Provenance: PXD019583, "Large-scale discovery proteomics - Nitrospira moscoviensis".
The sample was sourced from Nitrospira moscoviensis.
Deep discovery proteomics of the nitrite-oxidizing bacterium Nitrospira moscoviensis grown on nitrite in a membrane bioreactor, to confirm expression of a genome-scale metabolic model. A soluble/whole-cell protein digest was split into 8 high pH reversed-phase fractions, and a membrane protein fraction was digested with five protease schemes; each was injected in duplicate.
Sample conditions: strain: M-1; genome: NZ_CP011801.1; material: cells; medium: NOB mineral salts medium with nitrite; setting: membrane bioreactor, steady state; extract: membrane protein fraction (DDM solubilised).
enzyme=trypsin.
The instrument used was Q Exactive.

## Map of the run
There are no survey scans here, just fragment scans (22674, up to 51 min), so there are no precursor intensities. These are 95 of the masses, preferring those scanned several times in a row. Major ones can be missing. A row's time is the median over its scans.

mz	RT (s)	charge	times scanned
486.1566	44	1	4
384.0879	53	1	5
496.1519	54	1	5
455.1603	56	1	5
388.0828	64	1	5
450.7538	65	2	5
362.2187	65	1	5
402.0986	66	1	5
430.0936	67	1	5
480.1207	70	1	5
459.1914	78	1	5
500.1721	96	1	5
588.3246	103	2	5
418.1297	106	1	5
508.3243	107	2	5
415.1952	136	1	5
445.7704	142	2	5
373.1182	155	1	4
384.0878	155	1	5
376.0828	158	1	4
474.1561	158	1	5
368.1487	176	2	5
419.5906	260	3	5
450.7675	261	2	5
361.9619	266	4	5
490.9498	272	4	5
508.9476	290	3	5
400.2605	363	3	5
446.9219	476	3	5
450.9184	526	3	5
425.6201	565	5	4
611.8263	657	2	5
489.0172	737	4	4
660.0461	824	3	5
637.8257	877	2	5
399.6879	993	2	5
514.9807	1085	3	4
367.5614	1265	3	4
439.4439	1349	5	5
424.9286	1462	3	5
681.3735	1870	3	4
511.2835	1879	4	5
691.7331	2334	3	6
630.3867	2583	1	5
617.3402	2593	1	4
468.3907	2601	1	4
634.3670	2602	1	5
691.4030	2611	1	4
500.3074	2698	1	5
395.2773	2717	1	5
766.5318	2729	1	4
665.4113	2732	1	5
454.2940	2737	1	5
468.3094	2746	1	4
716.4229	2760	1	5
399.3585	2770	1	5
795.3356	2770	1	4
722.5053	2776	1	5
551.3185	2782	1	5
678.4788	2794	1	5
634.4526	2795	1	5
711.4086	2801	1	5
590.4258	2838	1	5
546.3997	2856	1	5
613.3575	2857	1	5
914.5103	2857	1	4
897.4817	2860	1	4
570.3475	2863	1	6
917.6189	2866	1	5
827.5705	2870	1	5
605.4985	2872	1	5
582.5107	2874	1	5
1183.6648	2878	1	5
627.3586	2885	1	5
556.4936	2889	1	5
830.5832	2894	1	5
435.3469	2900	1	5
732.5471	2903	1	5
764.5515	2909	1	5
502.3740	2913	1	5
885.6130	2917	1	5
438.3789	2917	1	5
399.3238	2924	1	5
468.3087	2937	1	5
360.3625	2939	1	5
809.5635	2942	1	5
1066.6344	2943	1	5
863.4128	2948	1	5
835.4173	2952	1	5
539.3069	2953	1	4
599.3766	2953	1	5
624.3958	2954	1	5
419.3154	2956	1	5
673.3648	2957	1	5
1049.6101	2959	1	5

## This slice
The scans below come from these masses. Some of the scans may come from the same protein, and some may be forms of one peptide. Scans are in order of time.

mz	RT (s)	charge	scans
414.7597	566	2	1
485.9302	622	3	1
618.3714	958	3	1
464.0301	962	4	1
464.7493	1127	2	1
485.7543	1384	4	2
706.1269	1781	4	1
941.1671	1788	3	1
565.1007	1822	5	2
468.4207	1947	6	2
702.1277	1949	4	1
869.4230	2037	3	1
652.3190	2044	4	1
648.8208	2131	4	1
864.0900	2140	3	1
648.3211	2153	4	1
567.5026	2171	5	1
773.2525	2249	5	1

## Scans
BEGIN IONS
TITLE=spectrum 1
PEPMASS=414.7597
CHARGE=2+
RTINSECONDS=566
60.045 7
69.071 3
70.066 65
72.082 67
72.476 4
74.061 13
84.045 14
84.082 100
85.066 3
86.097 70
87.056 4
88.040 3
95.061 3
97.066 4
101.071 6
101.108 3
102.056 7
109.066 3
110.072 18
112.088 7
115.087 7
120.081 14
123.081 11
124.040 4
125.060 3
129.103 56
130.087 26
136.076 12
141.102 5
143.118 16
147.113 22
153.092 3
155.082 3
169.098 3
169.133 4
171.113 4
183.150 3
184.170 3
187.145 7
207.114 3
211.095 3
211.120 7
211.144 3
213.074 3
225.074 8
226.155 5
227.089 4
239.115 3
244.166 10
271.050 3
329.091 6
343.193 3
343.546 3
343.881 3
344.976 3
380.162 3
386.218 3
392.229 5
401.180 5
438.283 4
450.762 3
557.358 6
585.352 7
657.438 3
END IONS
Explained peaks:
147.11  y(1)+ +K
244.17  y(2)+ +P
438.28  b(4)+
585.35  b(5)+ +F
129.10  y(1)-H2O+
130.09  y(1)-NH3+
226.16  y(2)-H2O+
211.12  b(2)-NH3+
557.36  a(5)+
70.07  Imm-P
84.08  Imm-K-NH3
86.10  Imm-L/I
101.11  Imm-K
112.09  Imm-R-NH3
120.08  Imm-F
Sequence: ARPIFPK (prob. 75%)

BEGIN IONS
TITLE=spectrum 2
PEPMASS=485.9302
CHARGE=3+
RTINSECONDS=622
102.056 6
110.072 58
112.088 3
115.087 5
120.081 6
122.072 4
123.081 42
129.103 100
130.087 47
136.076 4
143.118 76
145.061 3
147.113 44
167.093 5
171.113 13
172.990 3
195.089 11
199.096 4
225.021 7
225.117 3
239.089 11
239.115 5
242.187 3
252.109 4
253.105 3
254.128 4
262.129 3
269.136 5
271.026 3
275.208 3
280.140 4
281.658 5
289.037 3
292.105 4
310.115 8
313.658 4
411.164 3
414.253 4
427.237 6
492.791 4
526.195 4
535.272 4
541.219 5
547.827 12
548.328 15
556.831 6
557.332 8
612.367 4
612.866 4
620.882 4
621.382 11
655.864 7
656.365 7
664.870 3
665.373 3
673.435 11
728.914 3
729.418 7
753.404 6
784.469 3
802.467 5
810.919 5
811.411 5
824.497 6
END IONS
Explained peaks:
147.11  y(1)+ +K
673.44  y(6)+
280.14  b(3)+ +AAH
541.22  b(5)+ +NM(+15.99)
129.10  y(1)-H2O+
130.09  y(1)-NH3+
242.19  y(2)-H2O+
784.47  y(7)-H2O+
262.13  b(3)-H2O+
115.09  a(2)+
102.06  Imm-E
110.07  Imm-H
112.09  Imm-R-NH3
Sequence: AAHNM(+15.99)IEGSRLLK (prob. 85%)

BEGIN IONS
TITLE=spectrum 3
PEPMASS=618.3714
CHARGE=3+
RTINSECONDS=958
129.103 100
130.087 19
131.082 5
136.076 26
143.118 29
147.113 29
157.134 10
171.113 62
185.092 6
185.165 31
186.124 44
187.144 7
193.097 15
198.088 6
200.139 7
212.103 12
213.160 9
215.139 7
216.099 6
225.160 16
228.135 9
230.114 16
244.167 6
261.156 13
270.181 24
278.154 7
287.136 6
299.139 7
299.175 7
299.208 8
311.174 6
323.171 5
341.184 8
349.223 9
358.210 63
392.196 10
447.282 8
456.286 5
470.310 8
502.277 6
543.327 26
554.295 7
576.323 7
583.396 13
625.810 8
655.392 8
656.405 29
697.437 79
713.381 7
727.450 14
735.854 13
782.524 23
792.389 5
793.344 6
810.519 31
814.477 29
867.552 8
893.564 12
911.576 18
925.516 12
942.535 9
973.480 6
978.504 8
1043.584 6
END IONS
Explained peaks:
147.11  y(1)+ +K
261.16  y(2)+ +N
131.08  y(2)++
358.21  y(3)+ +P
543.33  y(5)+ +GK
656.41  y(6)+ +I
727.45  y(7)+ +A
814.48  y(8)+ +S
942.54  y(9)+ +Q
1043.58  y(10)+ +T
213.16  b(2)+ +IV
470.31  b(4)+ +RT
583.40  b(5)+ +L
697.44  b(6)+ +N
349.22  b(6)++
810.52  b(7)+ +I
911.58  b(8)+ +T
456.29  b(8)++
129.10  y(1)-H2O+
130.09  y(1)-NH3+
341.18  y(3)-NH3+
925.52  y(9)-NH3+
893.56  b(8)-H2O+
447.28  b(8)-H2O++
185.17  a(2)+
782.52  a(7)+
143.12  int. IG-CO
171.11  int. IG
186.12  int. GK
187.14  int. TL-CO
198.09  int. QS-H2O
200.14  int. LN-CO
212.10  int. PN
215.14  int. TL
216.10  int. QS
228.14  int. LN
230.11  int. TQ
287.14  int. QSA
299.21  int. IGK
Sequence: IVRTLNITQSAIGKPNK (prob. 99%)

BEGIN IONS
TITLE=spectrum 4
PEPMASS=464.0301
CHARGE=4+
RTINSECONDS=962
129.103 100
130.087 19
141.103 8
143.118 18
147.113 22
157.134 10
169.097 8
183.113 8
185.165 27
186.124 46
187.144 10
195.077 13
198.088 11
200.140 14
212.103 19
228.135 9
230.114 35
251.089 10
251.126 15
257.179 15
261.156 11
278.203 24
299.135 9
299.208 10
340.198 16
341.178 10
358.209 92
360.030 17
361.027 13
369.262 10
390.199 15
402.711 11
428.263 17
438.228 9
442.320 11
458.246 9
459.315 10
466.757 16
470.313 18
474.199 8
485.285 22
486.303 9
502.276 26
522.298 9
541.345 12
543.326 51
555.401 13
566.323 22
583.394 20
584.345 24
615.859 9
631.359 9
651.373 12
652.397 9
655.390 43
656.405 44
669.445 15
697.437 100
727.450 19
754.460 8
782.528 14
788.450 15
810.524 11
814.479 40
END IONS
The same neutral mass as scan 3, in a different charge state and at about the same time. Recurring here: that scan's b(7)+, y(1)+, y(2)+, y(3)+, y(5)+, y(6)+, y(7)+ and y(8)+.
Explained peaks:
147.11  y(1)+ +K
261.16  y(2)+ +N
358.21  y(3)+ +P
486.30  y(4)+ +K
543.33  y(5)+ +G
656.41  y(6)+ +I
727.45  y(7)+ +A
814.48  y(8)+ +S
522.30  y(10)++ +TQ
369.26  b(3)+ +IVR
470.31  b(4)+ +T
583.39  b(5)+ +L
697.44  b(6)+ +N
810.52  b(7)+ +I
129.10  y(1)-H2O+
130.09  y(1)-NH3+
340.20  y(3)-H2O+
185.17  a(2)+
555.40  a(5)+
669.45  a(6)+
782.53  a(7)+
186.12  int. GK
200.14  int. LN-CO
212.10  int. PN
228.14  int. LN
230.11  int. TQ
299.21  int. IGK
485.29  int. RTLN
Sequence: IVRTLNITQSAIGKPNK (prob. 99%)

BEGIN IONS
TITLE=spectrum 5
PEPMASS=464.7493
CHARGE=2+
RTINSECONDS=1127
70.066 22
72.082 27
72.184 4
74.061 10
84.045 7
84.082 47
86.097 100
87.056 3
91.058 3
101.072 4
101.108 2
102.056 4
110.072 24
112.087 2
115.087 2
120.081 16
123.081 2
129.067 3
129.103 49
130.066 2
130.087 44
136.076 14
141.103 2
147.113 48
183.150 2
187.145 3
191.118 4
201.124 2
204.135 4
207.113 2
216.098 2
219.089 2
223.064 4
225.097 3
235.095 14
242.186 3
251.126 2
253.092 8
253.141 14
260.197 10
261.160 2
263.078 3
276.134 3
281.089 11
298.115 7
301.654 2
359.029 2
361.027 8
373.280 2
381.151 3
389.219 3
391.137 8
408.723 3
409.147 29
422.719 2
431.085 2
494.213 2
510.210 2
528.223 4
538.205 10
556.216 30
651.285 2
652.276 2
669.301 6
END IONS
Explained peaks:
147.11  y(1)+ +K
260.20  y(2)+ +L
373.28  y(3)+ +L
281.09  b(2)+ +(+27.99)-DH
409.15  b(3)+ +Q
556.22  b(4)+ +F
669.30  b(5)+ +L
129.10  y(1)-H2O+
130.09  y(1)-NH3+
242.19  y(2)-H2O+
263.08  b(2)-H2O+
391.14  b(3)-H2O+
538.21  b(4)-H2O+
651.29  b(5)-H2O+
652.28  b(5)-NH3+
253.09  a(2)+
381.15  a(3)+
528.22  a(4)+
261.16  int. FL
276.13  int. QF
389.22  int. QFL
84.05  Imm-Q-NH3
84.08  Imm-K-NH3
86.10  Imm-L/I
101.07  Imm-Q
101.11  Imm-K
110.07  Imm-H
120.08  Imm-F
Sequence: (+27.99)-DHQFLLK (prob. 85%)

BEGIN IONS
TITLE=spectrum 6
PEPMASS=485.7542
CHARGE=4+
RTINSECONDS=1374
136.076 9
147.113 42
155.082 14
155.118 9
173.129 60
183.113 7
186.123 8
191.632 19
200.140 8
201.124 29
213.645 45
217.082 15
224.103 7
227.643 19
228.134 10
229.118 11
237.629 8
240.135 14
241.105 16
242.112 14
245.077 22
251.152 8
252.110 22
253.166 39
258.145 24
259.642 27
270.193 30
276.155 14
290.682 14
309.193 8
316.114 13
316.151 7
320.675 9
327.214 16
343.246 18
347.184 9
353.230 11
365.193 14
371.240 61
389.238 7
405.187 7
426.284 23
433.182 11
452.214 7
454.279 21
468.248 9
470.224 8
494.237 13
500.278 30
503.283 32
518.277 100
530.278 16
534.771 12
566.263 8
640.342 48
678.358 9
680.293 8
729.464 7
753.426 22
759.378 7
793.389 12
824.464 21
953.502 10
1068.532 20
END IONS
Explained peaks:
147.11  y(1)+ +K
276.16  y(2)+ +E
389.24  y(3)+ +L
503.28  y(4)+ +N
640.34  y(5)+ +H
320.68  y(5)++
753.43  y(6)+ +L
824.46  y(7)+ +A
953.50  y(8)+ +E
1068.53  y(9)+ +D
534.77  y(9)++
270.19  b(2)+ +IR
371.24  b(3)+ +T
186.12  b(3)++
518.28  b(4)+ +M(+15.99)
259.64  b(4)++
759.38  b(7)+ +PGS
258.15  y(2)-H2O+
468.25  y(8)-H2O++
253.17  b(2)-NH3+
353.23  b(3)-H2O+
454.28  b(4)-CH4SO+
343.25  a(3)+
155.08  int. PG
173.13  int. SL-CO
183.11  int. SL-H2O
200.14  int. NL-CO
201.12  int. SL
217.08  int. DE-CO
224.10  int. PGS-H2O
228.13  int. NL
229.12  int. LD
242.11  int. PGS
245.08  int. DE
251.15  int. LH
252.11  int. HN
316.11  int. DEA
316.15  int. SLD
365.19  int. LHN
470.22  int. PGSLD
494.24  int. HNLE
Sequence: IRTM(+15.99)PGSLDEALHNLEK (prob. 99%)

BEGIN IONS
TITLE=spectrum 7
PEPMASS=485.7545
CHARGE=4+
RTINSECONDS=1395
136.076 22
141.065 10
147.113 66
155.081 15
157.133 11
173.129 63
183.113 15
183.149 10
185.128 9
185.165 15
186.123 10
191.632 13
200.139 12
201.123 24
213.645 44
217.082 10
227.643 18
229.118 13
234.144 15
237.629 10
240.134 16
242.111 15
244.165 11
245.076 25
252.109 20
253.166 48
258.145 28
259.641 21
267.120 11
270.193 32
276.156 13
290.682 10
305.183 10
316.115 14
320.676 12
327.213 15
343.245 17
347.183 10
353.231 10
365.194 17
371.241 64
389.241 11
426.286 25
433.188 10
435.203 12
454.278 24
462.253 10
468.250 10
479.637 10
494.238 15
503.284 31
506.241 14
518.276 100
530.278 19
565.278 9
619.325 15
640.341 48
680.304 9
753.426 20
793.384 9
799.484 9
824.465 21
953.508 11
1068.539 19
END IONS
Same precursor as scan 6 and at about the same time. Shared peaks include that scan's y(3)+, y(4)+, y(5)+, y(5)++, y(6)+, y(7)+, y(8)+ and y(9)+.
Explained peaks:
147.11  y(1)+ +K
276.16  y(2)+ +E
389.24  y(3)+ +L
503.28  y(4)+ +N
640.34  y(5)+ +H
320.68  y(5)++
753.43  y(6)+ +L
824.47  y(7)+ +A
953.51  y(8)+ +E
1068.54  y(9)+ +D
270.19  b(2)+ +IR
371.24  b(3)+ +T
186.12  b(3)++
518.28  b(4)+ +M(+15.99)
259.64  b(4)++
258.15  y(2)-H2O+
468.25  y(8)-H2O++
253.17  b(2)-NH3+
353.23  b(3)-H2O+
454.28  b(4)-CH4SO+
343.25  a(3)+
155.08  int. PG
157.13  int. AL-CO
173.13  int. SL-CO
183.11  int. SL-H2O
185.13  int. AL
201.12  int. SL
217.08  int. DE-CO
229.12  int. LD
245.08  int. DE
252.11  int. HN
316.12  int. DEA
365.19  int. LHN
494.24  int. HNLE
Sequence: IRTM(+15.99)PGSLDEALHNLEK (prob. 99%)

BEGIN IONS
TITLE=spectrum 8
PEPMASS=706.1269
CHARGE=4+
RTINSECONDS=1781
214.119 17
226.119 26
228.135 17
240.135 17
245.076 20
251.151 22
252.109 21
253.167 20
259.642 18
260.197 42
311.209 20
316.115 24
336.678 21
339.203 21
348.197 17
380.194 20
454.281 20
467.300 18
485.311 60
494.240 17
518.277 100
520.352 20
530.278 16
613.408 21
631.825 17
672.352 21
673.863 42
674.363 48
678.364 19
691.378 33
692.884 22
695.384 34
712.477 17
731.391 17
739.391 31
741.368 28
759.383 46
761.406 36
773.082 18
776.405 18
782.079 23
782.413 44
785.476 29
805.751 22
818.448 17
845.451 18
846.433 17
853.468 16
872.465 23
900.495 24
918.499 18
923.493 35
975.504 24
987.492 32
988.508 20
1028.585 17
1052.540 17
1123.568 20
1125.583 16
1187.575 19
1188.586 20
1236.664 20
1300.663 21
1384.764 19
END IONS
Against scan 7, this peptide measures about 881.49 Da heavier. Shared peaks include that scan's b(4)+ and b(4)++. Moved by the same mass, divided by the ion's charge: that scan's y(1)+ to 1028.59 (y(8)+ here), y(4)+ to 1384.76 (y(11)+ here), y(5)++ to 761.41 (y(12)++ here).
Explained peaks:
260.20  y(2)+ +LK
520.35  y(4)+ +FL
785.48  y(6)+ +HQ
900.50  y(7)+ +D
1028.59  y(8)+ +K
1384.76  y(11)+ +NLE
692.88  y(11)++
761.41  y(12)++ +H
853.47  y(14)++ +AL
975.50  y(16)++ +DE
518.28  b(4)+
259.64  b(4)++
672.35  b(6)+ +PG
336.68  b(6)++
759.38  b(7)+ +S
380.19  b(7)++
872.47  b(8)+ +L
987.49  b(9)+ +D
1187.58  b(11)+ +EA
1300.66  b(12)+ +L
253.17  b(2)-NH3+
454.28  b(4)-CH4SO+
695.38  b(7)-CH4SO+
741.37  b(7)-H2O+
923.49  b(9)-CH4SO+
1052.54  b(10)-CH4SO+
1236.66  b(12)-CH4SO+
731.39  a(7)+
316.12  int. DEA
494.24  int. HNLE
1188.59  b(11)+ isotope
Sequence: IRTM(+15.99)PGSLDEALHNLEKDHQFLLK (prob. 99%)

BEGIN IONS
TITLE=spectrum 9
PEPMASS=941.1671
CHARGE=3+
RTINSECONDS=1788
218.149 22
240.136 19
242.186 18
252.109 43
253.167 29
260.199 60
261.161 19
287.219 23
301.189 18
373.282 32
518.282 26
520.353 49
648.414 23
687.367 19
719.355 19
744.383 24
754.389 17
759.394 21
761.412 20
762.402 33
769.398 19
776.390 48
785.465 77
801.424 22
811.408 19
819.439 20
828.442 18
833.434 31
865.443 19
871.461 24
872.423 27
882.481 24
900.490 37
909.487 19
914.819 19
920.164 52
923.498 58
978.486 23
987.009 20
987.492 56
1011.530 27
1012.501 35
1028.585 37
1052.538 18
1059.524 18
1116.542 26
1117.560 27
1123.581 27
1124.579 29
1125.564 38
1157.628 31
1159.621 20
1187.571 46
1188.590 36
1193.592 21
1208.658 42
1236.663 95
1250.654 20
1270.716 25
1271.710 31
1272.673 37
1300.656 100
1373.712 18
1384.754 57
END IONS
The same neutral mass as scan 8, at another charge and at about the same time. Recurring here: that scan's b(12)+, y(2)+, y(4)+, y(6)+, y(7)+, y(8)+, y(11)+ and y(12)++.
Explained peaks:
260.20  y(2)+ +LK
373.28  y(3)+ +L
520.35  y(4)+ +F
648.41  y(5)+ +Q
785.47  y(6)+ +H
900.49  y(7)+ +D
1028.59  y(8)+ +K
1157.63  y(9)+ +E
1270.72  y(10)+ +L
1384.75  y(11)+ +N
761.41  y(12)++ +H
518.28  b(4)+
759.39  b(7)+ +PGS
987.49  b(9)+ +LD
1116.54  b(10)+ +E
1187.57  b(11)+ +A
1300.66  b(12)+ +L
719.36  b(13)++ +H
776.39  b(14)++ +N
242.19  y(2)-H2O+
882.48  y(7)-H2O+
909.49  y(15)-NH3++
253.17  b(2)-NH3+
923.50  b(9)-CH4SO+
1052.54  b(10)-CH4SO+
1123.58  b(11)-CH4SO+
1236.66  b(12)-CH4SO+
1373.71  b(13)-CH4SO+
252.11  int. HN
261.16  int. FL
1124.58  b(11)-CH4SO+ isotope
1271.71  y(10)+ isotope
Sequence: IRTM(+15.99)PGSLDEALHNLEKDHQFLLK (prob. 99%)

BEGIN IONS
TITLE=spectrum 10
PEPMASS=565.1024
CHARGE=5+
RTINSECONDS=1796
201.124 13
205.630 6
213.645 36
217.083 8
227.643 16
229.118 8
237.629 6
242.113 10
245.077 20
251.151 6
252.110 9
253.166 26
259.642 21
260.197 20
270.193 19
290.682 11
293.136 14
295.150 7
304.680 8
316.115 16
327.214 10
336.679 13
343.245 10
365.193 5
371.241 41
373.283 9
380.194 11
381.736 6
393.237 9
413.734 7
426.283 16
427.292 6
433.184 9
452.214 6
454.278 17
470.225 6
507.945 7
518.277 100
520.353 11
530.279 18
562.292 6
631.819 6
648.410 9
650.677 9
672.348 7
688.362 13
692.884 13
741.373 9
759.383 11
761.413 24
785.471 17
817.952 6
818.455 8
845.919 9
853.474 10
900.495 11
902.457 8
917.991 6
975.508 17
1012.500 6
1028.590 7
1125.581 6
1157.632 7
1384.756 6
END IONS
Same neutral mass as scan 8, in a different charge state and at about the same time. The peaks in common include scan 8's y(6)+, y(7)+, y(8)+, y(11)+, y(11)++, y(12)++, y(14)++ and y(16)++.
Explained peaks:
260.20  y(2)+ +LK
373.28  y(3)+ +L
520.35  y(4)+ +F
648.41  y(5)+ +Q
785.47  y(6)+ +H
393.24  y(6)++
900.50  y(7)+ +D
1028.59  y(8)+ +K
1157.63  y(9)+ +E
1384.76  y(11)+ +NL
692.88  y(11)++
761.41  y(12)++ +H
507.95  y(12)+++
817.95  y(13)++ +L
853.47  y(14)++ +A
917.99  y(15)++ +E
975.51  y(16)++ +D
650.68  y(16)+++
270.19  b(2)+ +IR
371.24  b(3)+ +T
518.28  b(4)+ +M(+15.99)
259.64  b(4)++
672.35  b(6)+ +PG
336.68  b(6)++
759.38  b(7)+ +S
380.19  b(7)++
253.17  b(2)-NH3+
454.28  b(4)-CH4SO+
741.37  b(7)-H2O+
343.25  a(3)+
201.12  int. SL
217.08  int. DE-CO
229.12  int. LD
242.11  int. PGS
245.08  int. DE
251.15  int. LH
252.11  int. HN
316.12  int. DEA
365.19  int. LHN
470.23  int. PGSLD
818.46  y(13)++ isotope
Sequence: IRTM(+15.99)PGSLDEALHNLEKDHQFLLK (prob. 99%)

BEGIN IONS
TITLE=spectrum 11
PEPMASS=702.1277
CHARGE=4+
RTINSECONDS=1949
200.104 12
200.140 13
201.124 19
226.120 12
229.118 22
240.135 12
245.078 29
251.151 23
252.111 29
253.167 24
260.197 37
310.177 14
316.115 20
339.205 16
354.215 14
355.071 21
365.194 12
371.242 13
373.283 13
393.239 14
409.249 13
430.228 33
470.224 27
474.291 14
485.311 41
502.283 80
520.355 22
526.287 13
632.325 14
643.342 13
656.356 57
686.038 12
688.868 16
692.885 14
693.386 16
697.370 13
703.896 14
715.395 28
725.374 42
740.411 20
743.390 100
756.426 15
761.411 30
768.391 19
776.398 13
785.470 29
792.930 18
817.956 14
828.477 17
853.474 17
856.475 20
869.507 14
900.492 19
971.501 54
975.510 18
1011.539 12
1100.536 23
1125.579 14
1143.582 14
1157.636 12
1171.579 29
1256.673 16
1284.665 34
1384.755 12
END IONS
Compared with scan 10, this peptide measures about 15.99 Da lighter. Shared peaks include that scan's y(7)+, y(9)+, y(11)+, y(11)++, y(12)++, y(13)++, y(14)++ and y(16)++. Moved by the same mass: that scan's b(4)+ to 502.28, b(6)+ to 656.36, b(7)+ to 743.39.
Explained peaks:
260.20  y(2)+ +LK
373.28  y(3)+ +L
520.36  y(4)+ +F
785.47  y(6)+ +HQ
393.24  y(6)++
900.49  y(7)+ +D
1157.64  y(9)+ +EK
1384.76  y(11)+ +NL
692.89  y(11)++
761.41  y(12)++ +H
817.96  y(13)++ +L
853.47  y(14)++ +A
975.51  y(16)++ +DE
371.24  b(3)+ +IRT
502.28  b(4)+ +M
656.36  b(6)+ +PG
743.39  b(7)+ +S
856.48  b(8)+ +L
971.50  b(9)+ +D
1100.54  b(10)+ +E
1171.58  b(11)+ +A
1284.67  b(12)+ +L
768.39  b(14)++ +HN
1143.58  b(20)++
253.17  b(2)-NH3+
354.22  b(3)-NH3+
725.37  b(7)-H2O+
474.29  a(4)+
715.40  a(7)+
828.48  a(8)+
1256.67  a(12)+
201.12  int. SL
229.12  int. LD
245.08  int. DE
251.15  int. LH
252.11  int. HN
316.12  int. DEA
365.19  int. LHN
470.22  int. PGSLD
693.39  y(11)++ isotope
Sequence: IRTMPGSLDEALHNLEKDHQFLLK (prob. 99%)

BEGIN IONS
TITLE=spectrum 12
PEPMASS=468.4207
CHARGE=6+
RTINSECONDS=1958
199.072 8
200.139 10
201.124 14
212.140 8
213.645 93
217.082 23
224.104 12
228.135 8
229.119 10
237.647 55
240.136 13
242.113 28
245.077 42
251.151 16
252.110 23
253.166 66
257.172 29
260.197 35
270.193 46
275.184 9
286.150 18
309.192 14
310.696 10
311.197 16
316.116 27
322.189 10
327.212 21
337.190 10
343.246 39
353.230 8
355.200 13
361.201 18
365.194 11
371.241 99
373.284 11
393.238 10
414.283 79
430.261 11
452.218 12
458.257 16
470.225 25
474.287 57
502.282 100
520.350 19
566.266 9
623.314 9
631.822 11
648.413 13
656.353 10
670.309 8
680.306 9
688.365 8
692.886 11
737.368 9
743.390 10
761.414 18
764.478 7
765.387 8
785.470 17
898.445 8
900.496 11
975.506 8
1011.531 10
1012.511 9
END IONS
The same neutral mass as scan 11, in a different charge state and at about the same time. Shared peaks include scan 11's y(3)+, y(4)+, y(6)+, y(6)++, y(7)+, y(11)++, y(12)++ and y(16)++.
Explained peaks:
260.20  y(2)+ +LK
373.28  y(3)+ +L
520.35  y(4)+ +F
648.41  y(5)+ +Q
785.47  y(6)+ +H
393.24  y(6)++
900.50  y(7)+ +D
692.89  y(11)++
761.41  y(12)++ +H
975.51  y(16)++
688.37  y(17)+++ +L
270.19  b(2)+ +IR
371.24  b(3)+ +T
502.28  b(4)+ +M
656.35  b(6)+ +PG
743.39  b(7)+ +S
253.17  b(2)-NH3+
353.23  b(3)-H2O+
343.25  a(3)+
474.29  a(4)+
224.10  int. PGS-H2O
242.11  int. PGS
316.12  int. DEA
322.19  int. ALH
355.20  int. PGSL
365.19  int. LHN
470.23  int. PGSLD
Sequence: IRTMPGSLDEALHNLEKDHQFLLK (prob. 99%)

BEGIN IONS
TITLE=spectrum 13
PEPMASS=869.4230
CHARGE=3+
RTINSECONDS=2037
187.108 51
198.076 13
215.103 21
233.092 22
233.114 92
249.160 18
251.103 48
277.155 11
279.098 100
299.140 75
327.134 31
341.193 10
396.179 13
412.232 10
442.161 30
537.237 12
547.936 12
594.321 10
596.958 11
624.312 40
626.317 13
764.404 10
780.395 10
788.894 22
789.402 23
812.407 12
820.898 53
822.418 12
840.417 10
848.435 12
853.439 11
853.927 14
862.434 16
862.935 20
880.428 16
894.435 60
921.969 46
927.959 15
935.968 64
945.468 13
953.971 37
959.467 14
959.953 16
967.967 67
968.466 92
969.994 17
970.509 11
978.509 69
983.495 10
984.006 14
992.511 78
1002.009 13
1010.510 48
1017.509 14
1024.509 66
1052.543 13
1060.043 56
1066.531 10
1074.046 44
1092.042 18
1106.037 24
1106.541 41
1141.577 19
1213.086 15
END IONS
Explained peaks:
233.11  y(2)+ +DV
396.18  y(3)+ +Y
1017.51  b(8)+
626.32  b(10)++ +PH
820.90  b(13)++ +PYE
894.44  b(14)++ +F
967.97  b(15)++ +F
1024.51  b(16)++ +L
1106.04  b(17)++ +Y
215.10  y(2)-H2O+
959.47  b(15)-NH3++
442.16  int. YYD
537.24  int. PYEF
968.47  b(15)++ isotope
1106.54  b(17)++ isotope
Sequence: EVDTM(+15.99)RLRPHPYEFFLYYDV (prob. 90%)

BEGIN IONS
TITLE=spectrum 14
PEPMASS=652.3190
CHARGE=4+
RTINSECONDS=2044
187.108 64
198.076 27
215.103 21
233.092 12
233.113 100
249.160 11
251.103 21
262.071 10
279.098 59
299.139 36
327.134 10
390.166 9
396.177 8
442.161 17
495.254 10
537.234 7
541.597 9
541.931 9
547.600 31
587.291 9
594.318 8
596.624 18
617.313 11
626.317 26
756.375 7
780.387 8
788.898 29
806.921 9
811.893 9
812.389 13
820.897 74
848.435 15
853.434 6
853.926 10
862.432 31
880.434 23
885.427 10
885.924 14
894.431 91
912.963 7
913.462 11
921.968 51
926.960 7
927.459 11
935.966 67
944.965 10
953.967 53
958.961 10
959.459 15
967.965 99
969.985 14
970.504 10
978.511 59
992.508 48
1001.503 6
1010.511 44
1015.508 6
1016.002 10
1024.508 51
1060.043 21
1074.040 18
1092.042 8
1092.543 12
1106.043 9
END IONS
The same neutral mass as scan 13, in a different charge state and at about the same time. Shared peaks include scan 13's b(10)++, b(13)++, b(14)++, b(15)++, b(16)++, b(17)++, y(2)+ and y(3)+.
Explained peaks:
233.11  y(2)+ +DV
396.18  y(3)+ +Y
626.32  b(10)++
756.38  b(12)++ +PY
820.90  b(13)++ +E
547.60  b(13)+++
894.43  b(14)++ +F
596.62  b(14)+++
967.97  b(15)++ +F
1024.51  b(16)++ +L
1106.04  b(17)++ +Y
215.10  y(2)-H2O+
617.31  b(10)-H2O++
811.89  b(13)-H2O++
812.39  b(13)-NH3++
885.43  b(14)-H2O++
885.92  b(14)-NH3++
958.96  b(15)-H2O++
959.46  b(15)-NH3++
1015.51  b(16)-H2O++
1016.00  b(16)-NH3++
251.10  int. YD-CO
279.10  int. YD
299.14  int. YY-CO
327.13  int. YY
390.17  int. PYE
442.16  int. YYD
537.23  int. PYEF
587.29  int. FLYY
Sequence: EVDTM(+15.99)RLRPHPYEFFLYYDV (prob. 90%)

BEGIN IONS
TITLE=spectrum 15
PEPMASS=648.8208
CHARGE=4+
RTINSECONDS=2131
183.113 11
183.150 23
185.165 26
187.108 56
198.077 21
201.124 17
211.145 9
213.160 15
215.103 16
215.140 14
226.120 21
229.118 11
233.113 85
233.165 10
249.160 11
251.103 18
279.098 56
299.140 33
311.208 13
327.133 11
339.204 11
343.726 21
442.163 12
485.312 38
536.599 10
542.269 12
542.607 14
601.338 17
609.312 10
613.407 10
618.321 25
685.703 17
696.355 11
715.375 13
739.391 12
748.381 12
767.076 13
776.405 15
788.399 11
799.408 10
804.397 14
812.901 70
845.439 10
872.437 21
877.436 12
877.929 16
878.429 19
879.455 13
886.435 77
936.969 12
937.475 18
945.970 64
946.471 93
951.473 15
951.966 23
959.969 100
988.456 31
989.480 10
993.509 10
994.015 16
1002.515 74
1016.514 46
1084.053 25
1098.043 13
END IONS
Explained peaks:
233.11  y(2)+ +DV
229.12  b(2)+ +EV
618.32  b(10)++
748.38  b(12)++ +PY
812.90  b(13)++ +E
542.27  b(13)+++
886.44  b(14)++ +F
959.97  b(15)++ +F
1016.51  b(16)++ +L
1098.04  b(17)++ +Y
215.10  y(2)-H2O+
609.31  b(10)-H2O++
877.44  b(14)-H2O++
877.93  b(14)-NH3++
201.12  a(2)+
442.16  int. YYD
542.61  b(13)+++ isotope
878.43  b(14)-NH3++ isotope
Sequence: EVDTMRLRPHPYEFFLYYDV isolated at M+2 (prob. 90%)

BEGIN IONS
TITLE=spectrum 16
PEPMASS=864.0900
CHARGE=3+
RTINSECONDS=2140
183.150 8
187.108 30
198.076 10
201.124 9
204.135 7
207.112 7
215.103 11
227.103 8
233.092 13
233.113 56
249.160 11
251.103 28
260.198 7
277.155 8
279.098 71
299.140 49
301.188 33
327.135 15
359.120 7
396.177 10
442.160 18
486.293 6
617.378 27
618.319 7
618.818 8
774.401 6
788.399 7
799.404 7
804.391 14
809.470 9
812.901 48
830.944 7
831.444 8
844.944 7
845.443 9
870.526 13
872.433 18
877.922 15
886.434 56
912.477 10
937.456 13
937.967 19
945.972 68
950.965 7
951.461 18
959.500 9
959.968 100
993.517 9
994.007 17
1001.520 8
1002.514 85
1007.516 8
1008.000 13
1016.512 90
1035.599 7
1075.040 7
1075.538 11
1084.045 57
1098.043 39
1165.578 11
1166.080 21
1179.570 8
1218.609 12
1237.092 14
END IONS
Relative to scan 14, this peptide measures about 16.00 Da lighter. Shared peaks include that scan's y(2)+ and y(3)+. Shifted by that mass, divided by the ion's charge: scan 14's b(10)++ to 618.32, b(13)++ to 812.90, b(14)++ to 886.43, b(15)++ to 959.97, b(16)++ to 1016.51.
Explained peaks:
233.11  y(2)+ +DV
396.18  y(3)+ +Y
1001.52  b(8)+
618.32  b(10)++ +PH
812.90  b(13)++ +PYE
886.43  b(14)++ +F
959.97  b(15)++ +F
1016.51  b(16)++ +L
1098.04  b(17)++ +Y
1179.57  b(18)++ +Y
1237.09  b(19)++ +D
215.10  y(2)-H2O+
1218.61  b(10)-NH3+
804.39  b(13)-NH3++
877.92  b(14)-NH3++
950.97  b(15)-H2O++
951.46  b(15)-NH3++
201.12  a(2)+
249.16  int. LY-CO
251.10  int. YD-CO
277.16  int. LY
279.10  int. YD
299.14  int. YY-CO
327.14  int. YY
442.16  int. YYD
618.82  b(10)++ isotope
Sequence: EVDTMRLRPHPYEFFLYYDV (prob. 99%)

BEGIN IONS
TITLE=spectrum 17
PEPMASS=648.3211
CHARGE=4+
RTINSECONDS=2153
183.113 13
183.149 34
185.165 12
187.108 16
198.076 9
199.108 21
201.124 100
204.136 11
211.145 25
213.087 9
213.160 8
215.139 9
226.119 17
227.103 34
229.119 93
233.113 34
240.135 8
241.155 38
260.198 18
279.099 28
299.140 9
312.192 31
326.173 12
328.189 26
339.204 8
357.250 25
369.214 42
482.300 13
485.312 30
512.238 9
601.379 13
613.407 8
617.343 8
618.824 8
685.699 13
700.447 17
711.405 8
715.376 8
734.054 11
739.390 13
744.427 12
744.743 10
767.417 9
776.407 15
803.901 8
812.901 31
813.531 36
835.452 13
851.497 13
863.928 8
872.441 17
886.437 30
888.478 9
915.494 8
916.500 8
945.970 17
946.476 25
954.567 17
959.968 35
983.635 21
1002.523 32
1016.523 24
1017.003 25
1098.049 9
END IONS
Same neutral mass as scan 16, in a different charge state and at about the same time. Recurring here: that scan's b(13)++, b(14)++, b(15)++, b(16)++, b(17)++ and y(2)+.
Explained peaks:
233.11  y(2)+ +DV
229.12  b(2)+ +EV
812.90  b(13)++
886.44  b(14)++ +F
959.97  b(15)++ +F
1016.52  b(16)++ +L
1098.05  b(17)++ +Y
803.90  b(13)-H2O++
201.12  a(2)+
Sequence: EVDTMRLRPHPYEFFLYYDV (prob. 90%)

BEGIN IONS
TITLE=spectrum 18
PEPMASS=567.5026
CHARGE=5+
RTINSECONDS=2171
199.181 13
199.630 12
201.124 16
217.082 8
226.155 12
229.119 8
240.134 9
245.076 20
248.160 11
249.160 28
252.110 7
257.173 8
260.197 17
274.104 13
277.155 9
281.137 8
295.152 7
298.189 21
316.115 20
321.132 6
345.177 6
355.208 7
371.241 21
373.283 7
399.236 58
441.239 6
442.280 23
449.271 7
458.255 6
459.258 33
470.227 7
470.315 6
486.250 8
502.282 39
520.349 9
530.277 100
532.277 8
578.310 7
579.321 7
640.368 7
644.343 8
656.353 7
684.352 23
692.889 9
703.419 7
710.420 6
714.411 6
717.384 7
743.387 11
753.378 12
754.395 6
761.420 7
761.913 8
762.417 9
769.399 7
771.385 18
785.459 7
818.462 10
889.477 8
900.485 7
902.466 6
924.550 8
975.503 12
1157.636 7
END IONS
Compared with scan 11, the neutral mass is about 27.99 Da heavier. The peaks in common include that scan's y(3)+, y(4)+, y(6)+, y(7)+, y(9)+, y(11)++, y(12)++ and y(16)++. Moved by the same mass: that scan's b(3)+ to 399.24, b(4)+ to 530.28, b(6)+ to 684.35, b(7)+ to 771.39.
Explained peaks:
260.20  y(2)+ +LK
373.28  y(3)+ +L
520.35  y(4)+ +F
785.46  y(6)+ +HQ
900.49  y(7)+ +D
1157.64  y(9)+ +EK
579.32  y(9)++
692.89  y(11)++ +NL
761.42  y(12)++ +H
975.50  y(16)++
717.38  y(18)+++ +SL
298.19  b(2)+ +(+27.99)-IR
399.24  b(3)+ +T
530.28  b(4)+ +M
684.35  b(6)+ +PG
771.39  b(7)+ +S
753.38  b(7)-H2O+
371.24  a(3)+
502.28  a(4)+
656.35  a(6)+
743.39  a(7)+
201.12  int. SL
217.08  int. DE-CO
229.12  int. LD
245.08  int. DE
252.11  int. HN
316.12  int. DEA
470.23  int. PGSLD
486.25  int. RTMP
Sequence: (+27.99)-IRTMPGSLDEALHNLEKDHQFLLK (prob. 90%)

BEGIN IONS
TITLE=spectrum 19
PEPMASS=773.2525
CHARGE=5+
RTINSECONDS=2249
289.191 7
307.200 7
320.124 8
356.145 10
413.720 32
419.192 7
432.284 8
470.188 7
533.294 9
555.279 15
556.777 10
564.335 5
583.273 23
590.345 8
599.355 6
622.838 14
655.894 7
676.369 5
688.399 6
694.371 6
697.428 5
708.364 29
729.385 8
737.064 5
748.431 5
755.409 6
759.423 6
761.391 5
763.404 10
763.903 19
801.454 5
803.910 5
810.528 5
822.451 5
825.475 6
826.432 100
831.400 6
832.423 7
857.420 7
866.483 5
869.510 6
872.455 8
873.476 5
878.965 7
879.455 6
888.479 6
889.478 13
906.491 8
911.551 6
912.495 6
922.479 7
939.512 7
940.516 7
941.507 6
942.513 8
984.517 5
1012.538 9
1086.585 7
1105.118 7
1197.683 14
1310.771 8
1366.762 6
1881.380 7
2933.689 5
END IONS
Explained peaks:
729.39  y(6)+
826.43  y(7)+ +P
413.72  y(7)++
939.51  y(8)+ +I
1086.59  y(9)+ +F
697.43  b(6)+
810.53  b(7)+ +I
911.55  b(8)+ +T
1197.68  b(11)+ +QSA
599.36  b(11)++
1310.77  b(12)+ +I
655.89  b(12)++
922.48  y(8)-NH3+
912.50  y(17)-NH3++
590.35  b(11)-H2O++
356.15  int. PEE
470.19  int. PEEN
583.27  int. PEENL
940.52  y(8)+ isotope
Sequence: IVRTLNITQSAIGKPNKWTTVVALAVFIPEENLPK isolated at M+1 (prob. 85%)

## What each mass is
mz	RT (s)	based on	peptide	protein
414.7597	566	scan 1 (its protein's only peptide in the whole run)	ARPIFPK (uncertain)	Methyltransferase type 11 domain-containing protein (A0A0K2GH13), if the peptide is right (rests on one peptide)
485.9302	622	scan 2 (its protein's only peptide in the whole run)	AAHNM(+15.99)IEGSRLLK	Phosphate transport regulator (A0A0K2G864) (rests on one peptide)
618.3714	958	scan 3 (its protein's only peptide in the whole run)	IVRTLNITQSAIGKPNK	pdaD (rests on one peptide)
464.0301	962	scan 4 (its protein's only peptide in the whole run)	IVRTLNITQSAIGKPNK	pdaD (rests on one peptide)
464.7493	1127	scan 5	(+27.99)-DHQFLLK	glnA
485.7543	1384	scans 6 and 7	IRTM(+15.99)PGSLDEALHNLEK	glnA
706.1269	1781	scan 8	IRTM(+15.99)PGSLDEALHNLEKDHQFLLK	glnA
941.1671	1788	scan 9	IRTM(+15.99)PGSLDEALHNLEKDHQFLLK	glnA
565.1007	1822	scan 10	IRTM(+15.99)PGSLDEALHNLEKDHQFLLK	glnA
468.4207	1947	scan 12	IRTMPGSLDEALHNLEKDHQFLLK	glnA
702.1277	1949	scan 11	IRTMPGSLDEALHNLEKDHQFLLK	glnA
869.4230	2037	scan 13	EVDTM(+15.99)RLRPHPYEFFLYYDV	glnA
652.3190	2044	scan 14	EVDTM(+15.99)RLRPHPYEFFLYYDV	glnA
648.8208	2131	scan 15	EVDTMRLRPHPYEFFLYYDV isolated at M+2	glnA
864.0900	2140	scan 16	EVDTMRLRPHPYEFFLYYDV	glnA
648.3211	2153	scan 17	EVDTMRLRPHPYEFFLYYDV	glnA
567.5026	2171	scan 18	(+27.99)-IRTMPGSLDEALHNLEKDHQFLLK	glnA
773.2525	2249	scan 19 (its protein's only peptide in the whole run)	IVRTLNITQSAIGKPNKWTTVVALAVFIPEENLPK isolated at M+1	pdaD (rests on one peptide)

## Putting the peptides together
- Scans 3, 4 and 19: 2 peptides of Pyruvoyl-dependent arginine decarboxylase AaxB (pdaD, A0A0K2GIA2). These scans cover residues 151-185 of its 189 residues.
- Scans 5, 6, 7, 8, 9, 10, 11, 12, 13, 14, 15, 16, 17 and 18: 4 peptides of Glutamine synthetase (glnA, A0A0K2G9R8). These scans cover residues 407-430 and 450-469 of its 469 residues.